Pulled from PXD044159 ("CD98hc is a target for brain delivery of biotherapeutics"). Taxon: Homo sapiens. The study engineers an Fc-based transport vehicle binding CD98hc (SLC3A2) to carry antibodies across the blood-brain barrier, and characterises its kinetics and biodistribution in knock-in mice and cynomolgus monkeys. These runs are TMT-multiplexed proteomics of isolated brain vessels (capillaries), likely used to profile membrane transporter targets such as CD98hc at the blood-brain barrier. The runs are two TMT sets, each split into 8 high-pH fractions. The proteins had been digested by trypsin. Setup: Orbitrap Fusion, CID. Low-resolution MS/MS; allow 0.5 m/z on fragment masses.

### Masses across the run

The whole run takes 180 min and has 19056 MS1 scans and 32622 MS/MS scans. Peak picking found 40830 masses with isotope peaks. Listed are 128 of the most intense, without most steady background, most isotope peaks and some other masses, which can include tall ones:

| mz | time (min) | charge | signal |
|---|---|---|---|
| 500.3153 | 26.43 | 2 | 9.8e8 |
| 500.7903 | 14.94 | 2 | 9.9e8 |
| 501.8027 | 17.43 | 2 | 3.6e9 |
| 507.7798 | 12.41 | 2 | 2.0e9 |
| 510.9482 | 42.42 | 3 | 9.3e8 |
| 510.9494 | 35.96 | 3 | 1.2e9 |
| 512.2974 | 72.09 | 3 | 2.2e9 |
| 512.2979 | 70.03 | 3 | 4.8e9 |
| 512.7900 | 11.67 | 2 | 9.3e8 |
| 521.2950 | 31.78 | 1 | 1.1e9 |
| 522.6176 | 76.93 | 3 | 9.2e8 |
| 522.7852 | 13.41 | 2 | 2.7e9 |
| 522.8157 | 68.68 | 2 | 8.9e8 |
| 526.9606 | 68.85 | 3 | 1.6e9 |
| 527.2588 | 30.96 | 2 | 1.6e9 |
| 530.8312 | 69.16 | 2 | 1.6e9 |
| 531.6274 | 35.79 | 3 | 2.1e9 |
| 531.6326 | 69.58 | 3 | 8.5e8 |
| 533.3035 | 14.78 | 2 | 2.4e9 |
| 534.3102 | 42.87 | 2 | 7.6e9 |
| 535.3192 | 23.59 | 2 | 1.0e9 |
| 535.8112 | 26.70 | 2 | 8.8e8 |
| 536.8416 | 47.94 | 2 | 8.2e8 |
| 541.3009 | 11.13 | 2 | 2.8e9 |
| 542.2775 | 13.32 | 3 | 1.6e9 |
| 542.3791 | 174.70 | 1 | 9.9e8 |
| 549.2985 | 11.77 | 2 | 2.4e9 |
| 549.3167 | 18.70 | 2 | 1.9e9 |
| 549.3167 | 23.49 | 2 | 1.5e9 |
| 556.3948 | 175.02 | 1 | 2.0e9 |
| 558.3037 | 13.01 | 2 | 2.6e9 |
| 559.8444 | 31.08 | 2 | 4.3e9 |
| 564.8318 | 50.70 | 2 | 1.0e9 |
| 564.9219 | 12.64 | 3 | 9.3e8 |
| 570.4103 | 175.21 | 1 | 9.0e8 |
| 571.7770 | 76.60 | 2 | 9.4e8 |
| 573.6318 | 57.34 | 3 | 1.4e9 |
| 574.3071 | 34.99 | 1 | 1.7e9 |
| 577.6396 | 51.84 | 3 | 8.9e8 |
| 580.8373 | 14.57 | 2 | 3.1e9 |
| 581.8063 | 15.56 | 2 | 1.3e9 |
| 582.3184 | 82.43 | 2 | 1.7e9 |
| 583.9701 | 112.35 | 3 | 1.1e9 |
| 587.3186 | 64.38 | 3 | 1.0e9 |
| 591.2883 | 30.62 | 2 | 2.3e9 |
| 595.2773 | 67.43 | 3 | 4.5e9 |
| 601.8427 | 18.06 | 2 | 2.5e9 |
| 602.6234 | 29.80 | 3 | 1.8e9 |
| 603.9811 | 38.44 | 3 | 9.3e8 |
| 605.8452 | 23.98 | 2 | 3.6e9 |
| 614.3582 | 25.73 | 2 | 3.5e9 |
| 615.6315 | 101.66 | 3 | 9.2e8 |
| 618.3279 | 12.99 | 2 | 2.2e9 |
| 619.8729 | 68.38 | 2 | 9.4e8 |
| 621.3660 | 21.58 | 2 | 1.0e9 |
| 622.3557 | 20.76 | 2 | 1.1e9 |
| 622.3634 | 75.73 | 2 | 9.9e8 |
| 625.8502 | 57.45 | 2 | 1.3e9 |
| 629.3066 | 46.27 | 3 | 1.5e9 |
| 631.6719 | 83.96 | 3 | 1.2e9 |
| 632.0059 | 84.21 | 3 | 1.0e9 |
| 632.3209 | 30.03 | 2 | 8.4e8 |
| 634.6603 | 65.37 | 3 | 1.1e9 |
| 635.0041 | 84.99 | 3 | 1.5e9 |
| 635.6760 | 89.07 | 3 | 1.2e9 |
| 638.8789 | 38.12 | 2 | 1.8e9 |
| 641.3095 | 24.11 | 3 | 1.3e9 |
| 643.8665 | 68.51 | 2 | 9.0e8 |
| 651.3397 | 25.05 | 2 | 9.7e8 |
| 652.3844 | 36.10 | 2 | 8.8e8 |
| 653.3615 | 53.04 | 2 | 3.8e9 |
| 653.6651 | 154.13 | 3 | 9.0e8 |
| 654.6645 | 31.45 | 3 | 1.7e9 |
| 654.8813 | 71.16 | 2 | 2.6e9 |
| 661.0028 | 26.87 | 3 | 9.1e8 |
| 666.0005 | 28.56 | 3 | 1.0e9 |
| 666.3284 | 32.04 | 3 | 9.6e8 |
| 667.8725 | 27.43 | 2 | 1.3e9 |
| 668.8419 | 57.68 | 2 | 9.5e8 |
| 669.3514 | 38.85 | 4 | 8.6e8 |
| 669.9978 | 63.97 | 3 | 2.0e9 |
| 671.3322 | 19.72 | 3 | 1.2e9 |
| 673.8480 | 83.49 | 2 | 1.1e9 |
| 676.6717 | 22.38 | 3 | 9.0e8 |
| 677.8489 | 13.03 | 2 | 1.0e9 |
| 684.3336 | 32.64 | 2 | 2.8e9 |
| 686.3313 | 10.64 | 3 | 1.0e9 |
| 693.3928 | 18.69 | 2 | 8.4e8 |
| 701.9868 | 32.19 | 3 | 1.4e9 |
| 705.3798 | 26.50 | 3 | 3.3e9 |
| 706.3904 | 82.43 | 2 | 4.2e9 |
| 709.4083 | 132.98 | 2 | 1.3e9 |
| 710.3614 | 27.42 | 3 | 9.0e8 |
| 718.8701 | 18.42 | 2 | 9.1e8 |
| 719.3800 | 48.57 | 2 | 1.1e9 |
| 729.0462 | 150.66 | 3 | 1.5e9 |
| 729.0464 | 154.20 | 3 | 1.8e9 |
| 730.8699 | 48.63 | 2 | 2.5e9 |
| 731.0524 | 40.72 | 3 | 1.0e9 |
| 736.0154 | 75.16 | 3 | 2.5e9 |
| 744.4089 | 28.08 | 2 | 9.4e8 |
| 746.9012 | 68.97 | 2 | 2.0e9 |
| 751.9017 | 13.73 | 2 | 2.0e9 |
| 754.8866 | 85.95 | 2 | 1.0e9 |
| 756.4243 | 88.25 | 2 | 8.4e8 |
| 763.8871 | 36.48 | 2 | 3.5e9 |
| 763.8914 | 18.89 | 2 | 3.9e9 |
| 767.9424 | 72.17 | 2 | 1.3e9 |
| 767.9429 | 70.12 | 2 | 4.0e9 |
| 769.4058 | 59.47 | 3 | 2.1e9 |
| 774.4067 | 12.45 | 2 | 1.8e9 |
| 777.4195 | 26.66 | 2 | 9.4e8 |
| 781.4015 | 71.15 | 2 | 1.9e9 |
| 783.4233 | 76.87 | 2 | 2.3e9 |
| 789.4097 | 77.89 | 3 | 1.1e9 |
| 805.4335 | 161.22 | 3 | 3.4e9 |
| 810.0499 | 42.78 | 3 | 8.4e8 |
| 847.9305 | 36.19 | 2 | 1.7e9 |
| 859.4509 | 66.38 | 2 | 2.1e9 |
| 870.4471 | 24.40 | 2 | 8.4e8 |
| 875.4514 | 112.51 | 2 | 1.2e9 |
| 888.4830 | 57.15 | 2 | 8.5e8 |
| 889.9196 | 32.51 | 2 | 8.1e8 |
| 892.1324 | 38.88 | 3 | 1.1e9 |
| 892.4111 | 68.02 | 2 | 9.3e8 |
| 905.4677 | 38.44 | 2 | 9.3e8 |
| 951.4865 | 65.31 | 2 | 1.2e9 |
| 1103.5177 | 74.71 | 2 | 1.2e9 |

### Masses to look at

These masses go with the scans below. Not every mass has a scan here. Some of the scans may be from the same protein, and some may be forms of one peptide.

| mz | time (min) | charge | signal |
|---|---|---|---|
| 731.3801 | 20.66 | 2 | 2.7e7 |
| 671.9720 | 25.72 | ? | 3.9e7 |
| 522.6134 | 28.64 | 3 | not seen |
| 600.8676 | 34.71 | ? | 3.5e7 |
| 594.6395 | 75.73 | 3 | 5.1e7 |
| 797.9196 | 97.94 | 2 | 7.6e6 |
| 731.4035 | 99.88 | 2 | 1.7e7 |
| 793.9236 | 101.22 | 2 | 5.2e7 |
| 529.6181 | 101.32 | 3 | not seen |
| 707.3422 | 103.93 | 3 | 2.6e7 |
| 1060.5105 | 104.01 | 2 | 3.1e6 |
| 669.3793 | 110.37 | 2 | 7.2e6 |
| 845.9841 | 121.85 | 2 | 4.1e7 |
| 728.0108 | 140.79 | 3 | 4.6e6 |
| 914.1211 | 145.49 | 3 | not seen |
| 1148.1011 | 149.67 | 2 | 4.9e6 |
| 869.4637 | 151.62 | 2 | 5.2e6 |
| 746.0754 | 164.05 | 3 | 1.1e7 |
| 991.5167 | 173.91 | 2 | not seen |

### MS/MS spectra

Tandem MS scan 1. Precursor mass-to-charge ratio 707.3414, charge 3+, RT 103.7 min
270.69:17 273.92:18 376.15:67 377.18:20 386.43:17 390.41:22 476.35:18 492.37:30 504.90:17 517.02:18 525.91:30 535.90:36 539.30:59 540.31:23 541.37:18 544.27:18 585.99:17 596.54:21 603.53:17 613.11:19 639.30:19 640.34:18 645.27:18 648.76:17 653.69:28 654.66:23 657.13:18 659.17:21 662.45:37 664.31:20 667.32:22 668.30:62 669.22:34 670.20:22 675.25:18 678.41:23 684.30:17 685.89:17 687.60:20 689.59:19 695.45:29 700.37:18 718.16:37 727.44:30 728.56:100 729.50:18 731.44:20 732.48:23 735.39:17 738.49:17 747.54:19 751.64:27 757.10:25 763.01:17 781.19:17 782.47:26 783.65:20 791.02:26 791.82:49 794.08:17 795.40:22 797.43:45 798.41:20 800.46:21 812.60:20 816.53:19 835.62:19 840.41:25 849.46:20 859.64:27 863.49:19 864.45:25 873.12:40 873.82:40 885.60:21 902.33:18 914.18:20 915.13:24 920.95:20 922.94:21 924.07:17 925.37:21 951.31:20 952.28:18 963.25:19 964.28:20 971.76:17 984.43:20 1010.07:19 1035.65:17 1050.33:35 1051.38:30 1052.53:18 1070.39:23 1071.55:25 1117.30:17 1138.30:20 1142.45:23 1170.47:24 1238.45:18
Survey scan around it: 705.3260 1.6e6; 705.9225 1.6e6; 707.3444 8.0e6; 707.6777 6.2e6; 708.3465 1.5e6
Peak assignments: 376.15: y1; 668.30: y3; 539.30: y2; 791.82: b14^2+; 797.43: y4; 873.12: b15^2+; 662.45: b12^2+; 535.90: y6^2+; 1050.33: b10; 669.22: y3 iso1; 525.91: b10^2+; 1070.39: y6; 540.31: y2 iso1; 377.18: y1 iso1; 849.46: y12^2+; 951.31: b9; 798.41: y4 iso1; 476.35: b9^2+; 781.19: b7
Putative IDs:
#1 GHDLNEDGLVSWEEYK[TMT6plex] 0.99

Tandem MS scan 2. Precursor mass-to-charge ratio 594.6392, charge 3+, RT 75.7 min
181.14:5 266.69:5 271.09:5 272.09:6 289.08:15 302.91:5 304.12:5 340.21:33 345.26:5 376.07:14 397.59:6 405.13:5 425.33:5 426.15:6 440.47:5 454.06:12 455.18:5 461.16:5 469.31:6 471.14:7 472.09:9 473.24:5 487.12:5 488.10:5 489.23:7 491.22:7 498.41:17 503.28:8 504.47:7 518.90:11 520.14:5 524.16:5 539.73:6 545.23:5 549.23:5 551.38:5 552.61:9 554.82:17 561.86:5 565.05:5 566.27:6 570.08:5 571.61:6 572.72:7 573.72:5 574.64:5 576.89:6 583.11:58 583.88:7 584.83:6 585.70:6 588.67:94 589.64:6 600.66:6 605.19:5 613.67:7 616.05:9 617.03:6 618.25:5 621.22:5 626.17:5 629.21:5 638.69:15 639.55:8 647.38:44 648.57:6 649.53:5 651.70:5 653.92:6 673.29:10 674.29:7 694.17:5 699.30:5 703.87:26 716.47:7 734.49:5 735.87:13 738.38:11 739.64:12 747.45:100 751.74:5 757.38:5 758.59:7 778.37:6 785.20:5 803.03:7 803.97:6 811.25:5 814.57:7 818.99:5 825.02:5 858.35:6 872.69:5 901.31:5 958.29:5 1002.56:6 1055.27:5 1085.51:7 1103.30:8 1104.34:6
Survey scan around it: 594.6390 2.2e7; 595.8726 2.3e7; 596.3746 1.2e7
Peak assignments: 747.45: y10^2+; 588.67: prec-18^3+; 583.11: y7^2+; 647.38: y8^2+; 340.21: y3^2+; 703.87: b11^2+ or y9^2+; 289.08: b2; 638.69: y8-18^2+ or y8-17^2+; 376.07: b3 or y1; 454.06: y5^2+; 518.90: y6^2+; 738.38: y10-18^2+; 552.61: b9^2+; 472.09: b4-17; 1103.30: b9; 489.23: b4; 1104.34: b9 iso1
Putative IDs:
#1 C[Carbamidomethyl]QSLQEELDFRK[TMT6plex] 0.99

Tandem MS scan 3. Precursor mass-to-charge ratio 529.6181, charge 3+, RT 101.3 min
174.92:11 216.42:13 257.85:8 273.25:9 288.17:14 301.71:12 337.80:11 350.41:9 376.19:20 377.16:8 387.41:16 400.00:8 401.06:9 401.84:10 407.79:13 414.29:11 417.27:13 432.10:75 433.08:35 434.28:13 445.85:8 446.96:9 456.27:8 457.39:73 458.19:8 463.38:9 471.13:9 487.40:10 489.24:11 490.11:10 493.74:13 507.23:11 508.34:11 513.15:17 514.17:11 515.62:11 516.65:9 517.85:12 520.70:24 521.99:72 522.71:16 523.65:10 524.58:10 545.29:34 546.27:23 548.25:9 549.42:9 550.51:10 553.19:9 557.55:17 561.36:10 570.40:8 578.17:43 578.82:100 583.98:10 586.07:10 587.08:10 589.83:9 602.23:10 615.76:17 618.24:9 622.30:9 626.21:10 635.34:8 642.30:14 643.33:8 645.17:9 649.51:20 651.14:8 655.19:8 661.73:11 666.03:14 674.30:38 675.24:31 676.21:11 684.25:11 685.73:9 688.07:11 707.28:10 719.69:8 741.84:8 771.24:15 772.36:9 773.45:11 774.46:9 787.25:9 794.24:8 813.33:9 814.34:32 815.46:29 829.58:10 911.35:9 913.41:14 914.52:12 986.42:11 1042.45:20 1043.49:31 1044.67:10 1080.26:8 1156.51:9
Peak assignments: 578.82: b9^2+; 432.10: y3; 457.39: b7^2+; 521.99: b8^2+; 674.30: y5; 545.29: y4; 814.34: b6; 1042.45: b8; 387.41: y6^2+; 913.41: b7; 407.79: b6^2+; 414.29: b2
Putative IDs:
#1 [TMT6plex]-ALVGDEVELPC[Carbamidomethyl]R 0.99

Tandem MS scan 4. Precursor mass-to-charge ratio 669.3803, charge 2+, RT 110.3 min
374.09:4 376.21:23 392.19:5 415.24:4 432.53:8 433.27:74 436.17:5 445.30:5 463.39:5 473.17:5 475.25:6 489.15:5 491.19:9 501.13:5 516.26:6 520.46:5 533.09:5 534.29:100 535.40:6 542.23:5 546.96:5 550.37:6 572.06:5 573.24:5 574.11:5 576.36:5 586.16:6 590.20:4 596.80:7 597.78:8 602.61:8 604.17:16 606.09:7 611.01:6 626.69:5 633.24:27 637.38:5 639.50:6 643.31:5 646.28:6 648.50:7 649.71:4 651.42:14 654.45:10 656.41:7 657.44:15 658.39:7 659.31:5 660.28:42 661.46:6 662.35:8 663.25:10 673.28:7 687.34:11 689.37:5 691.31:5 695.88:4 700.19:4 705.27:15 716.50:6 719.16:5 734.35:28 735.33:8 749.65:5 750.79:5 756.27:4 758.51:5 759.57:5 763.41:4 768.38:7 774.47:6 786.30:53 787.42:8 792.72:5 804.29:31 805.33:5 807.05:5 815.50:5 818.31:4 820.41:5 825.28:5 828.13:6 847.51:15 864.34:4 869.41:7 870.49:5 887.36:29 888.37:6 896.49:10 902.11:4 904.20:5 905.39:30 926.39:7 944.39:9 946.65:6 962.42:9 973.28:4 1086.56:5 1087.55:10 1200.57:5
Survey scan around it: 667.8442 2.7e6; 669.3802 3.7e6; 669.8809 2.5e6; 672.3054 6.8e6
Peak assignments: 534.29: y3; 433.27: y2; 786.30: b7-18; 660.28: prec-18^2+; 804.29: b7; 905.39: b8; 887.36: b8-18; 734.35: y5; 633.24: y4; 376.21: y1; 604.17: b5; 705.27: b6; 847.51: y6; 687.34: b6-18; 491.19: b4; 962.42: b9; 944.39: b9-18; 735.33: y5 iso1; 787.42: b7-18 iso1; 888.37: b8-18 iso1; 516.26: y3-18; 535.40: y3 iso1; 473.17: b4-18; 805.33: b7 iso1; 374.09: b3-18
Putative IDs:
#1 EDFVLTVTGK[TMT6plex] 0.99

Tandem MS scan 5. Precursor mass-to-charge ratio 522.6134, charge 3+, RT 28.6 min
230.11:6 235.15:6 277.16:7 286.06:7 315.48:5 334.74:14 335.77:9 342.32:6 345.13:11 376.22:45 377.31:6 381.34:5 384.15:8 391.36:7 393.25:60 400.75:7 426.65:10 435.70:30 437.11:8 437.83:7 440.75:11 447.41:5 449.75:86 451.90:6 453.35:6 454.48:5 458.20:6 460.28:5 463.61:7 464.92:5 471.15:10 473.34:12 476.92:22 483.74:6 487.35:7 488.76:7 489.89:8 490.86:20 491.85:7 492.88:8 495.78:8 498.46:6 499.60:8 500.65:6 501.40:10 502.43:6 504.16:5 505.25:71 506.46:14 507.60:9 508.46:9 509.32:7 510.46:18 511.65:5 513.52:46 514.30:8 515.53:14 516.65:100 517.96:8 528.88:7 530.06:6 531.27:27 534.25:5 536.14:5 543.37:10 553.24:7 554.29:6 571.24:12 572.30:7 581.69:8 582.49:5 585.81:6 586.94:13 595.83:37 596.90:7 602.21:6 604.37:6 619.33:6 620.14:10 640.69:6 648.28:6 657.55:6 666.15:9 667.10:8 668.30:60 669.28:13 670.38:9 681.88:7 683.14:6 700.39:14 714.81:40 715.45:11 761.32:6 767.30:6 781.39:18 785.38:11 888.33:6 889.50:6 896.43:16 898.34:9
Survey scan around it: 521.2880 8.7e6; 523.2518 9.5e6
Peak assignments: 516.65: prec-18^3+; 449.75: b8^2+; 505.25: y2; 393.25: b7^2+; 668.30: y3; 376.22: y1; 714.81: y10^2+; 595.83: b10^2+; 531.27: b9^2+; 781.39: y4; 896.43: y5; 334.74: y3^2+; 669.28: y3 iso1; 586.94: b10-18^2+; 571.24: b5; 345.13: b3-18; 785.38: b7; 898.34: b8; 384.15: b7-18^2+; 235.15: b2; 377.31: y1 iso1
Putative IDs:
#1 HPQAHVDIYEK[TMT6plex] 0.99

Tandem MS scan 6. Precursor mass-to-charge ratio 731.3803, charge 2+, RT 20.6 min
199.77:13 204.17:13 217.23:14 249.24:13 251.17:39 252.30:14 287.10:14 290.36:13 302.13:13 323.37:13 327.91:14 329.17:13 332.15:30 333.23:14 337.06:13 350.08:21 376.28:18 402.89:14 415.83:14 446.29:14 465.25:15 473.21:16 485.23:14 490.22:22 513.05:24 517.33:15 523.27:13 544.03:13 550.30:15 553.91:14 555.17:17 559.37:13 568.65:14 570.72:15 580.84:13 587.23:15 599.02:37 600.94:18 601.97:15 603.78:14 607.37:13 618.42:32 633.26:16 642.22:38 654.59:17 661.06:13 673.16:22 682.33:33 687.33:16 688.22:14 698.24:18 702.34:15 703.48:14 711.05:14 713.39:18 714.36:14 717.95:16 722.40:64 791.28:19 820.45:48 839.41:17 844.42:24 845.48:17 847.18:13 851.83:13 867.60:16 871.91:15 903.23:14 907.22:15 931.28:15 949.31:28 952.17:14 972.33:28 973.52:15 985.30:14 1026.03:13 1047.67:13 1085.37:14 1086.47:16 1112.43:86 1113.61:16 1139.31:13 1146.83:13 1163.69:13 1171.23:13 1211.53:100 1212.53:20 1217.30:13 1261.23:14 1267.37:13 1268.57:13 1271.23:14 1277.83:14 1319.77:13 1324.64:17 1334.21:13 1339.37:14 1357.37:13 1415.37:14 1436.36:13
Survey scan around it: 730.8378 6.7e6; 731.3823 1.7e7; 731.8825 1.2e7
Peak assignments: 1211.53: y8; 1112.43: y7; 722.40: prec-18^2+; 820.45: y5; 251.17: b2; 642.22: b5; 618.42: y3; 332.15: b3-18; 949.31: y6; 972.33: b8; 844.42: b7; 513.05: b4; 490.22: y2; 350.08: b3; 1212.53: y8 iso1; 376.28: y1; 1324.64: y9; 1086.47: b9; 473.21: y2-17; 1113.61: y7 iso1; 973.52: b8 iso1; 485.23: a4
Putative IDs:
#1 HLVYESDQNK[TMT6plex] 0.99

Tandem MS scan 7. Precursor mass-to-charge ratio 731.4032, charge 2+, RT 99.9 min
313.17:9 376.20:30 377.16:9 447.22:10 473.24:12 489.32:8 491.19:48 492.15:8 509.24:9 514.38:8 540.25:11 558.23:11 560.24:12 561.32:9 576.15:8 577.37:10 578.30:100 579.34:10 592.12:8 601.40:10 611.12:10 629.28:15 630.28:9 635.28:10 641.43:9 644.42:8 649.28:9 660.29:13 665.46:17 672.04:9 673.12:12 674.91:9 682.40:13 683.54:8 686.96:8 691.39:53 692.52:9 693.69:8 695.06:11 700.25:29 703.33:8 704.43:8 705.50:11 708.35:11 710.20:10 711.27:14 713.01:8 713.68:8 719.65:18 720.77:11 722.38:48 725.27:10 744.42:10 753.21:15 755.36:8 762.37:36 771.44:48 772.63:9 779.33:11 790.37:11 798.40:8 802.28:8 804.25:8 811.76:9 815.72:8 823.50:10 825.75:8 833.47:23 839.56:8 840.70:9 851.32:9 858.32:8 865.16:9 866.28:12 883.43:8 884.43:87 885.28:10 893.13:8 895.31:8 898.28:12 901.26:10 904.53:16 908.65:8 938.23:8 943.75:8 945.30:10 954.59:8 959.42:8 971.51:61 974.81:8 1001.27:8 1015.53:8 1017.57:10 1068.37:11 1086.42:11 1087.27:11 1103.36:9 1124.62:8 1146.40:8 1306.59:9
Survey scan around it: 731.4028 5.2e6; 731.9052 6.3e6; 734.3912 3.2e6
Peak assignments: 578.30: y3; 884.43: b9; 971.51: b10; 691.39: y4; 771.44: b8; 722.38: prec-18^2+; 491.19: y2; 762.37: y5; 376.20: y1; 700.25: b7; 833.47: y6; 904.53: y7; 629.28: b6; 682.40: b7-18; 560.24: y3-18; 473.24: y2-18; 558.23: b5; 1086.42: b11; 540.25: b5-18; 885.28: b9 iso1; 1017.57: y8; 579.34: y3 iso1; 744.42: y5-18; 377.16: y1 iso1; 692.52: y4 iso1; 772.63: b8 iso1; 509.24: y8^2+; 492.15: y2 iso1
Putative IDs:
#1 SEVELAAALSDK[TMT6plex] 0.99

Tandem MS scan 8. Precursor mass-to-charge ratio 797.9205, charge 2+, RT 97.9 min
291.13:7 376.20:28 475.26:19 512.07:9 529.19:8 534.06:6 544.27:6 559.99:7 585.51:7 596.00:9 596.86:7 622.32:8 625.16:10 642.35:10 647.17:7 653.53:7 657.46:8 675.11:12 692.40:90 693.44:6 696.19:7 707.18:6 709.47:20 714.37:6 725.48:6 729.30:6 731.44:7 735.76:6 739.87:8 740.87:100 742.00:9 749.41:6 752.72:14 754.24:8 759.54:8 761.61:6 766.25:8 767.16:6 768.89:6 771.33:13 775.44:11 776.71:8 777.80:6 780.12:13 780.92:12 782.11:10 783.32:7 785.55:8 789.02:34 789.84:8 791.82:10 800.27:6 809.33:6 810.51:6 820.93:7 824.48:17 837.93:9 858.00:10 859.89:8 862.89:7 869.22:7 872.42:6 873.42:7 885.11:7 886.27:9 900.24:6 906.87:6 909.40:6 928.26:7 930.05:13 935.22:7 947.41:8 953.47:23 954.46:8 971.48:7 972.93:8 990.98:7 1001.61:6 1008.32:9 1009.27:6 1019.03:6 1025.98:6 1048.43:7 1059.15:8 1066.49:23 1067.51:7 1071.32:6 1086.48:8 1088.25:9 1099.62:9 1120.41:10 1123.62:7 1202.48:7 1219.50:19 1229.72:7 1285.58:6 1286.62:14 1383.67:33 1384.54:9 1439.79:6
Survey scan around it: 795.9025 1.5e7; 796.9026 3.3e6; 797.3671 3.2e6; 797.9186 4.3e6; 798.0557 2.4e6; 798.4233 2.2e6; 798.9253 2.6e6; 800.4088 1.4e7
Peak assignments: 740.87: y11^2+; 692.40: y10^2+ or y4-17; 789.02: prec-18^2+; 1383.67: y10; 376.20: y1; 953.47: y6; 1066.49: y7; 709.47: y4; 1219.50: b11; 475.26: y2; 824.48: y5; 1286.62: y9; 771.33: b7; 642.35: b6; 1120.41: b10; 625.16: b6-17; 1384.54: y10 iso1; 886.27: b8; 512.07: b5-17; 622.32: y3; 529.19: b5; 754.24: b7-17; 954.46: y6 iso1; 291.13: b3-18; 1067.51: y7 iso1; 1202.48: b11-17; 869.22: b8-17; 1229.72: y8
Putative IDs:
#1 NPPGYLEDSFVK[TMT6plex] 0.99

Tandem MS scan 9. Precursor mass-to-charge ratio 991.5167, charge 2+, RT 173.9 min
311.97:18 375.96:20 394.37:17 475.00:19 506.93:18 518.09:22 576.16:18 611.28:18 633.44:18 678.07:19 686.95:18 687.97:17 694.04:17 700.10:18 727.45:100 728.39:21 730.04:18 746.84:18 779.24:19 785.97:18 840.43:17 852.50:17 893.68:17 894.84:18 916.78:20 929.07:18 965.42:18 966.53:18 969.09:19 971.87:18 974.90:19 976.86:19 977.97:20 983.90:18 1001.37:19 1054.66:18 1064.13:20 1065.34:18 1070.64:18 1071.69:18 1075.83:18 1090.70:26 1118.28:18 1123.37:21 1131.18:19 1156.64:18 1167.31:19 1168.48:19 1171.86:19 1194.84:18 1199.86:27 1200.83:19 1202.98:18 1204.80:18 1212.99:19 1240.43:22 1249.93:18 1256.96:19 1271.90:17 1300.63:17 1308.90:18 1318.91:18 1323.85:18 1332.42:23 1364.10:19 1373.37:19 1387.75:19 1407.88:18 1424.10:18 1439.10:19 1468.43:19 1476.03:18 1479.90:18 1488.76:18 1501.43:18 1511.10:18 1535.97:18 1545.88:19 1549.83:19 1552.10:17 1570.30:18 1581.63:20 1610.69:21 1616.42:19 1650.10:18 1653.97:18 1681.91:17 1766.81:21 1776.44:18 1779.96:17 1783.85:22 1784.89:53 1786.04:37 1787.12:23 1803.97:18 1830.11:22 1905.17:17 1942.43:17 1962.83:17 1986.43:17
Peak assignments: no ion series assigned
Putative IDs: unidentified

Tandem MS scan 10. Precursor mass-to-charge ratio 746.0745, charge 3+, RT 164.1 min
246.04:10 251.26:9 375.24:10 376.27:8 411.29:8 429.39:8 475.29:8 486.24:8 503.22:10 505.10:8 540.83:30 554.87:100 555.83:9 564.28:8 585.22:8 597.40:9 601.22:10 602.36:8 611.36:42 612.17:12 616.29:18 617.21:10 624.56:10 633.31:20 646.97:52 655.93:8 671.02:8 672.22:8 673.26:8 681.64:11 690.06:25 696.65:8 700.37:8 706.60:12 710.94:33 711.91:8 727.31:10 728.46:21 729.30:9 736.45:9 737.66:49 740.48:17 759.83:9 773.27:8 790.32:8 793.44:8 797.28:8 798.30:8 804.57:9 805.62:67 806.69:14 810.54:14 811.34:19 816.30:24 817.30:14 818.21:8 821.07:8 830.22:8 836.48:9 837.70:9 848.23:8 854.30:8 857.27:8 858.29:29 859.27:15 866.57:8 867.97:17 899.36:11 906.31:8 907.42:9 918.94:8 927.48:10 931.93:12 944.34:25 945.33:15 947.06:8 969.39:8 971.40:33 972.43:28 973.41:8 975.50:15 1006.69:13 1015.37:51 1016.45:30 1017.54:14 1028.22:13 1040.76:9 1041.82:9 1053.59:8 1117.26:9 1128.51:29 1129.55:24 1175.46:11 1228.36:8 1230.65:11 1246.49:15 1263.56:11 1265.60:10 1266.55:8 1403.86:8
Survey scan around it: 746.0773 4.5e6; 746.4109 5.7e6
Peak assignments: 554.87: b7^2+; 646.97: b9^2+; 1015.37: y9; 611.36: b8^2+; 710.94: b10^2+; 971.40: b6; 1016.45: y9 iso1; 858.29: b5; 1128.51: y10; 944.34: y8; 690.06: y12^2+; 1129.55: y10 iso1; 816.30: y7; 633.31: y11^2+; 811.34: b12^2+; 616.29: y5; 945.33: y8 iso1; 859.27: b5 iso1; 817.30: y7 iso1; 727.31: y6-18; 503.22: y4; 601.22: b3; 375.24: y3; 1265.60: y11; 1266.55: y11 iso1
Putative IDs:
#1 [TMT6plex]-EIEQELHLAQAEIQSLR 0.99

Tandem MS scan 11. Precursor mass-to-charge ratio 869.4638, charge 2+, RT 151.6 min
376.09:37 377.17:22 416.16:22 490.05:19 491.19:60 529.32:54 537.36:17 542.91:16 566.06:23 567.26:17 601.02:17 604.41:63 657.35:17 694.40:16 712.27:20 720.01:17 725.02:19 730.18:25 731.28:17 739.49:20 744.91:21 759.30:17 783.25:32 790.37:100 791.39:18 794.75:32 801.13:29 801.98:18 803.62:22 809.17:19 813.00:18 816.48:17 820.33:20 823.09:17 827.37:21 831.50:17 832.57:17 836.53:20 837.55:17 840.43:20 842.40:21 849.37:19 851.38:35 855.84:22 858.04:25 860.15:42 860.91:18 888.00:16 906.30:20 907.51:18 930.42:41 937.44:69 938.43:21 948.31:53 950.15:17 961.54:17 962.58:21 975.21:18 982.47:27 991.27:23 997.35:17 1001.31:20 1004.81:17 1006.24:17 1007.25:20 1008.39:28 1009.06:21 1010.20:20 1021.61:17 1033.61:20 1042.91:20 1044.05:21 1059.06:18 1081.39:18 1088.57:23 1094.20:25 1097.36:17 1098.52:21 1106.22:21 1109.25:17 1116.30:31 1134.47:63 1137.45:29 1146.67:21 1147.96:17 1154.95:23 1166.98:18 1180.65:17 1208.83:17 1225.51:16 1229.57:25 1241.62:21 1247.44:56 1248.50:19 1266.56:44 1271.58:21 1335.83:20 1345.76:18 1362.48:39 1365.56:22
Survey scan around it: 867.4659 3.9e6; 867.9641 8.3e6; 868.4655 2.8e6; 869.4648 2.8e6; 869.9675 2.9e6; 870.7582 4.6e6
Peak assignments: 790.37: y4; 937.44: y5; 604.41: y3; 1134.47: b10; 491.19: y2; 1247.44: b11; 948.31: b9; 1266.56: y8; 860.15: prec-18^2+; 1362.48: b12; 376.09: y1; 783.25: b8-18; 1137.45: y7; 1008.39: y6; 730.18: b7; 1365.56: y9; 938.43: y5 iso1; 791.39: y4 iso1
Putative IDs:
#1 TGTLVEEAFWIDK[TMT6plex] 0.99

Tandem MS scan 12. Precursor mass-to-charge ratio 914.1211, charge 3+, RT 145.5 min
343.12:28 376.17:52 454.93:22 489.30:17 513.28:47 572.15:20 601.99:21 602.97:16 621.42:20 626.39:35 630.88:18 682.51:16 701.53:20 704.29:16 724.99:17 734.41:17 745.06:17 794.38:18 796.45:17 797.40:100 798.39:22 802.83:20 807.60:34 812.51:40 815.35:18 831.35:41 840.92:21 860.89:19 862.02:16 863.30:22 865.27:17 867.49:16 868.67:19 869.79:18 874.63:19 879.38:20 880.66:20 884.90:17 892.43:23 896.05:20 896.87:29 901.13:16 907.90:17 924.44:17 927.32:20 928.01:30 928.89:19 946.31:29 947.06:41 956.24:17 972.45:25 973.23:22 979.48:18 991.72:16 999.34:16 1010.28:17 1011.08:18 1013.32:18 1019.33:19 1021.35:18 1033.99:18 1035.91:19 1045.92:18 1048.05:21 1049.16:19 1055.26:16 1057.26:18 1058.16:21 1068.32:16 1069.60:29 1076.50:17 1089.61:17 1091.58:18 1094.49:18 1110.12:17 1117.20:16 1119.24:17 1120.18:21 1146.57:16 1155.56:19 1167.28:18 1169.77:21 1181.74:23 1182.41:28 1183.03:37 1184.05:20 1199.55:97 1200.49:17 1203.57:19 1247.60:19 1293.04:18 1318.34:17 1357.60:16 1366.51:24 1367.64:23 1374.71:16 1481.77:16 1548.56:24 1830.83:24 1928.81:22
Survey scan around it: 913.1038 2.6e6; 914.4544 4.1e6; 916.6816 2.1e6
Peak assignments: 797.40: b5; 1199.55: y18^2+; 376.17: y1; 513.28: y2; 812.51: y4; 1183.03: b18^2+; 626.39: y3; 343.12: b1; 972.45: y14^2+; 1830.83: y13; 1366.51: b10; 1367.64: b10 iso1; 892.43: b6-18; 798.39: b5 iso1; 1928.81: b15; 1058.16: b16^2+; 802.83: y11^2+; 1094.49: y16^2+; 1374.71: y9; 682.51: b4; 1481.77: b11; 867.49: y12^2+
Putative IDs:
#1 [TMT6plex]-IPLEDIPEDDDEC[Carbamidomethyl]SAWLHK[TMT6plex] 0.99

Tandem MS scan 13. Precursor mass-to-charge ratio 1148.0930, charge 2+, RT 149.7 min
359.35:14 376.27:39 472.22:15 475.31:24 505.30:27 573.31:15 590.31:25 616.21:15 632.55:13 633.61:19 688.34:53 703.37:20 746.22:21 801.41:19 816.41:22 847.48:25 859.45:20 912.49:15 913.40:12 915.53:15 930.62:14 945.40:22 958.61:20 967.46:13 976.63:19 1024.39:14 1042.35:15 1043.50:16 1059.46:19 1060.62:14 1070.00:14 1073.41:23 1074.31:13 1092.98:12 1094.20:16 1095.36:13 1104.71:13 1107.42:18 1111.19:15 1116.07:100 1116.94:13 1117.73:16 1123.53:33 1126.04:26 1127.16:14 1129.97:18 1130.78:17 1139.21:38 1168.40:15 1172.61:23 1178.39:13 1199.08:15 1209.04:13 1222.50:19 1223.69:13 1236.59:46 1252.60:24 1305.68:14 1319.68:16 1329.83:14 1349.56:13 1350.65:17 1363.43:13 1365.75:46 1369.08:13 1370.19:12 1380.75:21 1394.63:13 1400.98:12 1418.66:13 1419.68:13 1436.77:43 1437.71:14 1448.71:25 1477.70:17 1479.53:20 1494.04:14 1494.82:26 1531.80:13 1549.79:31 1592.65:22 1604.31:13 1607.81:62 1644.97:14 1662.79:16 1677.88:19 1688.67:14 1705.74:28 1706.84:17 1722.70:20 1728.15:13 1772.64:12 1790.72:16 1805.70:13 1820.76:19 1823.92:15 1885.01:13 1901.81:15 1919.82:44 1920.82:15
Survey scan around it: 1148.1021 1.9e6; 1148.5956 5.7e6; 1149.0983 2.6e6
Peak assignments: 1236.59: y8; 1365.75: y9; 1919.82: b16; 1436.77: y10; 376.27: y1; 1139.21: prec-18^2+; 1549.79: y11; 1705.74: b14; 590.31: y3; 475.31: y2; 1592.65: b13; 816.41: y5; 945.40: y6; 746.22: b6; 703.37: y4; 859.45: b7; 1479.53: b12; 1059.46: b9; 1222.50: b10; 1677.88: y12; 1820.76: b15; 1350.65: b11; 1706.84: b14 iso1; 1042.35: b9-17; 573.31: y3-17; 1901.81: b16-18; 1920.82: b16 iso1; 472.22: b4-18; 1060.62: b9 iso1; 1437.71: y10 iso1; 1688.67: b14-17; 967.46: y14^2+; 1531.80: y11-18; 1419.68: y10-17; 1418.66: y10-18; 1223.69: b10 iso1
Putative IDs:
#1 DVM[Oxidation]QQQLAEYQELLDVK[TMT6plex] 0.99

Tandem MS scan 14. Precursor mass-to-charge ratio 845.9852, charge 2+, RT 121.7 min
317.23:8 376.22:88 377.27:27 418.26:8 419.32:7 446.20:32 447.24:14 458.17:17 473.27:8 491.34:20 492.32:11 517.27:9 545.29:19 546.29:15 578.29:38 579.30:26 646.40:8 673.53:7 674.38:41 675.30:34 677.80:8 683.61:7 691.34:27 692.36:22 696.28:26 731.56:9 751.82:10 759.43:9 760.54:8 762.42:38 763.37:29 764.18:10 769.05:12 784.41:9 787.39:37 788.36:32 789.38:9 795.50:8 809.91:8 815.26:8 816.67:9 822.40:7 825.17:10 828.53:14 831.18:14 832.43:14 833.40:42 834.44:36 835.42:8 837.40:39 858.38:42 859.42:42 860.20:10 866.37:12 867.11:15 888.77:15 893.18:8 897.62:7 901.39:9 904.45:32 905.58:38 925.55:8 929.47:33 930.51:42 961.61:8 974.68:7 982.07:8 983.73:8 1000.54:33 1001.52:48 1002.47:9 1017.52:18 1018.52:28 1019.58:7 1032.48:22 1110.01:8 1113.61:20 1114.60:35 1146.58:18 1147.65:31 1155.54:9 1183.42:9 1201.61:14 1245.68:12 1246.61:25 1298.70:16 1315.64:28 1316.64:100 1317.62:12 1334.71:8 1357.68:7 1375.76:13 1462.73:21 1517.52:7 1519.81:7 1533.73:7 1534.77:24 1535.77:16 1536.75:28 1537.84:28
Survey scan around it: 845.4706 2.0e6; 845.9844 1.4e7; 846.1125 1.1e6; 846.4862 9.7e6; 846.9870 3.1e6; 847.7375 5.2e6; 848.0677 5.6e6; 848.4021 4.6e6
Compared with scan 7, this peptide measures about 229.16 Da heavier. Shared peaks include scan 7's y1, y2, y3, y4, y5, y6, y7 and y8. Shifted by that mass: scan 7's b5 to 787.39, b6 to 858.38, b7 to 929.47, b8 to 1000.54, b9 to 1113.61.
Peak assignments: 376.22: y1; 833.40: y6; 858.38: b6; 674.38: b4; 837.40: prec-18^2+; 578.29: y3; 762.42: y5; 787.39: b5; 1000.54: b8; 929.47: b7; 904.45: y7; 446.20: b2; 1315.64: b11; 691.34: y4; 377.27: y1 iso1; 1113.61: b9; 491.34: y2; 545.29: b3; 1017.52: y8; 1146.58: y9; 1245.68: y10; 517.27: a3; 759.43: a5; 473.27: y2-18; 418.26: a2; 646.40: a4; 317.23: b1; 1357.68: y11-17
Putative IDs:
#1 [TMT6plex]-SEVELAAALSDK[TMT6plex] 0.99

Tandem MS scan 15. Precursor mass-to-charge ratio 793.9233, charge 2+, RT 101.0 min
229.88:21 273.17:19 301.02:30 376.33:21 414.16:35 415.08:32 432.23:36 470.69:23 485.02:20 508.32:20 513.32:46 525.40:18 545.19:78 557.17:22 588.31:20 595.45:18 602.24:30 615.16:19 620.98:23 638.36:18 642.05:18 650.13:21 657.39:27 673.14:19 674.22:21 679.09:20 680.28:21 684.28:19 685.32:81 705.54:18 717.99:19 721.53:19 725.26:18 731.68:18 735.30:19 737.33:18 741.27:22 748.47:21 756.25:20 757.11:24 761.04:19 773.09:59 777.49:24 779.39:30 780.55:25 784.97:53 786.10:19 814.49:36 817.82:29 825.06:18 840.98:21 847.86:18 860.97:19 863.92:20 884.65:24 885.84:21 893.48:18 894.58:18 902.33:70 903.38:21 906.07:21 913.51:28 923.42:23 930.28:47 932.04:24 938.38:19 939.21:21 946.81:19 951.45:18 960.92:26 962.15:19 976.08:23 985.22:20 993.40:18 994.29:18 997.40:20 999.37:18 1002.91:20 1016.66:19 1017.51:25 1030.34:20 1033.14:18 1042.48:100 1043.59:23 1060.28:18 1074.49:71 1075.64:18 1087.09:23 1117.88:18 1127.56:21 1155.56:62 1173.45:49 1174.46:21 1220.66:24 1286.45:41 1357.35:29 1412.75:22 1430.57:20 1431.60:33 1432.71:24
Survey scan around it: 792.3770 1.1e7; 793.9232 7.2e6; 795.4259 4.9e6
The same neutral mass as scan 3, in a different charge state and at about the same time. The peaks in common include scan 3's b2, b6, b7, b8, y3, y4 and y5.
Peak assignments: 1042.48: b8; 685.32: b5; 545.19: y4; 1074.49: y9; 902.33: y7; 1155.56: b9; 784.97: prec-18^2+; 1173.45: y10; 513.32: b3; 1286.45: y11; 432.23: y3; 814.49: b6; 414.16: b2; 301.02: b1; 913.51: b7; 1017.51: y8; 1043.59: b8 iso1; 1412.75: b11; 674.22: y5; 903.38: y7 iso1; 1174.46: y10 iso1; 756.25: y6-17; 273.17: a1; 1075.64: y9 iso1; 999.37: y8-18
Putative IDs:
#1 [TMT6plex]-ALVGDEVELPC[Carbamidomethyl]R 0.99

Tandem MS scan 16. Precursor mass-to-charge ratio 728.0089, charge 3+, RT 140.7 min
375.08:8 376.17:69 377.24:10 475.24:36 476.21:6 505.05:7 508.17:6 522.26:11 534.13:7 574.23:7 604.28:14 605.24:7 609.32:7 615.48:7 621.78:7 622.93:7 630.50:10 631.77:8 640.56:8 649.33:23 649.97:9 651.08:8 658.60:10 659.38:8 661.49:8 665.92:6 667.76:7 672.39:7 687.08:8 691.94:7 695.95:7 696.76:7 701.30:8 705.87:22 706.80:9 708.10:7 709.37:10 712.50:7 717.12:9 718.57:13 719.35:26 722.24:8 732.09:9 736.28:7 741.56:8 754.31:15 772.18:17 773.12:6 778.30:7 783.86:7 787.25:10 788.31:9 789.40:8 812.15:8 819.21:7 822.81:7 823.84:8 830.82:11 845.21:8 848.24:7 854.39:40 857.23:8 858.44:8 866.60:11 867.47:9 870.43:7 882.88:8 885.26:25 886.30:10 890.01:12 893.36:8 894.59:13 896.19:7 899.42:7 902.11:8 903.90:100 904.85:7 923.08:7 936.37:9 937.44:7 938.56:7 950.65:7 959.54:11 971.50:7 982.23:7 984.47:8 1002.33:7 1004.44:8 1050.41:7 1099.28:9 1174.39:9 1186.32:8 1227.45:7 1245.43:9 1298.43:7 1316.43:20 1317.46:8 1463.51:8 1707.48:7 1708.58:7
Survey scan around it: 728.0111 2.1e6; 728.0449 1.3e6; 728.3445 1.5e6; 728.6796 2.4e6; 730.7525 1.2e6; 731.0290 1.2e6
Peak assignments: 903.90: b16^2+; 376.17: y1; 854.39: b15^2+; 475.24: y2; 719.35: y4; 885.26: b8; 649.33: y9^2+; 705.87: y10^2+; 1316.43: b12; 772.18: b7; 604.28: y3; 959.54: y15^2+; 866.60: y13^2+; 522.26: b5; 830.82: y12^2+; 658.60: b12^2+; 787.25: y11^2+; 377.24: y1 iso1; 886.30: b8 iso1; 732.09: b13^2+; 1245.43: b11; 1174.39: b10; 722.24: prec-18^3+; 902.11: y14^2+; 1317.46: b12 iso1; 1463.51: b13; 701.30: y4-18; 845.21: b15-18^2+; 1298.43: b12-18; 605.24: y3 iso1; 1227.45: b11-18; 476.21: y2 iso1; 773.12: b7 iso1
Putative IDs:
#1 TYDAASYIC[Carbamidomethyl]EAAFDEVK[TMT6plex] 0.99

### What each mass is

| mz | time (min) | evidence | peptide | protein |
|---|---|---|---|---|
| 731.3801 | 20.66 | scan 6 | HLVYESDQNK[TMT6plex] | CALU |
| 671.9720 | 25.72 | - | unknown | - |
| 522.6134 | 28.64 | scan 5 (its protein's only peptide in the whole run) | HPQAHVDIYEK[TMT6plex] | FDXR (rests on one peptide) |
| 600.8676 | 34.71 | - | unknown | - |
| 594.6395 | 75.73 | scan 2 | C[Carbamidomethyl]QSLQEELDFRK[TMT6plex] | LMNB2 |
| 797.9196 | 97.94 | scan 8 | NPPGYLEDSFVK[TMT6plex] | NFIB |
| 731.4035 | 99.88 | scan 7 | SEVELAAALSDK[TMT6plex] | LMNB2 |
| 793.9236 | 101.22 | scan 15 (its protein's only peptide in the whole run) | [TMT6plex]-ALVGDEVELPC[Carbamidomethyl]R | MOG (rests on one peptide) |
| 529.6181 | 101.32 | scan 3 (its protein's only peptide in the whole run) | [TMT6plex]-ALVGDEVELPC[Carbamidomethyl]R | MOG (rests on one peptide) |
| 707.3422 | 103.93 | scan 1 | GHDLNEDGLVSWEEYK[TMT6plex] | CALU |
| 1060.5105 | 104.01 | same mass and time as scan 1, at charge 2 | GHDLNEDGLVSWEEYK[TMT6plex] | CALU |
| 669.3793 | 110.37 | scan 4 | EDFVLTVTGK[TMT6plex] | NFIB (or a close relative) |
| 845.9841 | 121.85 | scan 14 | [TMT6plex]-SEVELAAALSDK[TMT6plex] | LMNB2 |
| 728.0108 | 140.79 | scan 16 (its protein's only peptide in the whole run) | TYDAASYIC[Carbamidomethyl]EAAFDEVK[TMT6plex] | TMPO (rests on one peptide) |
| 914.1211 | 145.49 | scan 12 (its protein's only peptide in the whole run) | [TMT6plex]-IPLEDIPEDDDEC[Carbamidomethyl]SAWLHK[TMT6plex] | AGPAT4 (rests on one peptide) |
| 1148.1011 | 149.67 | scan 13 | DVM[Oxidation]QQQLAEYQELLDVK[TMT6plex] | LMNB2 |
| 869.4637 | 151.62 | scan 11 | TGTLVEEAFWIDK[TMT6plex] | ACIN1 |
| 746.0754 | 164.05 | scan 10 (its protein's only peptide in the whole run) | [TMT6plex]-EIEQELHLAQAEIQSLR | CCDC136 (rests on one peptide) |
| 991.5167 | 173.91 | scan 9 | unknown | - |

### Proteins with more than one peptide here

- Scans 1 and 6: 2 peptides of Calumenin (CALU, O43852). These scans cover residues 115-130 and 272-281 of its 315 residues.
- Scans 2, 7, 13 and 14: 3 peptides of Lamin-B2 (LMNB2, Q03252). These scans cover residues 159-170, 212-223 and 365-381 of its 620 residues.
- Scans 4 and 8: 2 peptides of Nuclear factor 1 B-type (NFIB, O00712). These scans cover residues 90-99 and 203-214 of its 420 residues. 1 of the peptides could also come from a close relative.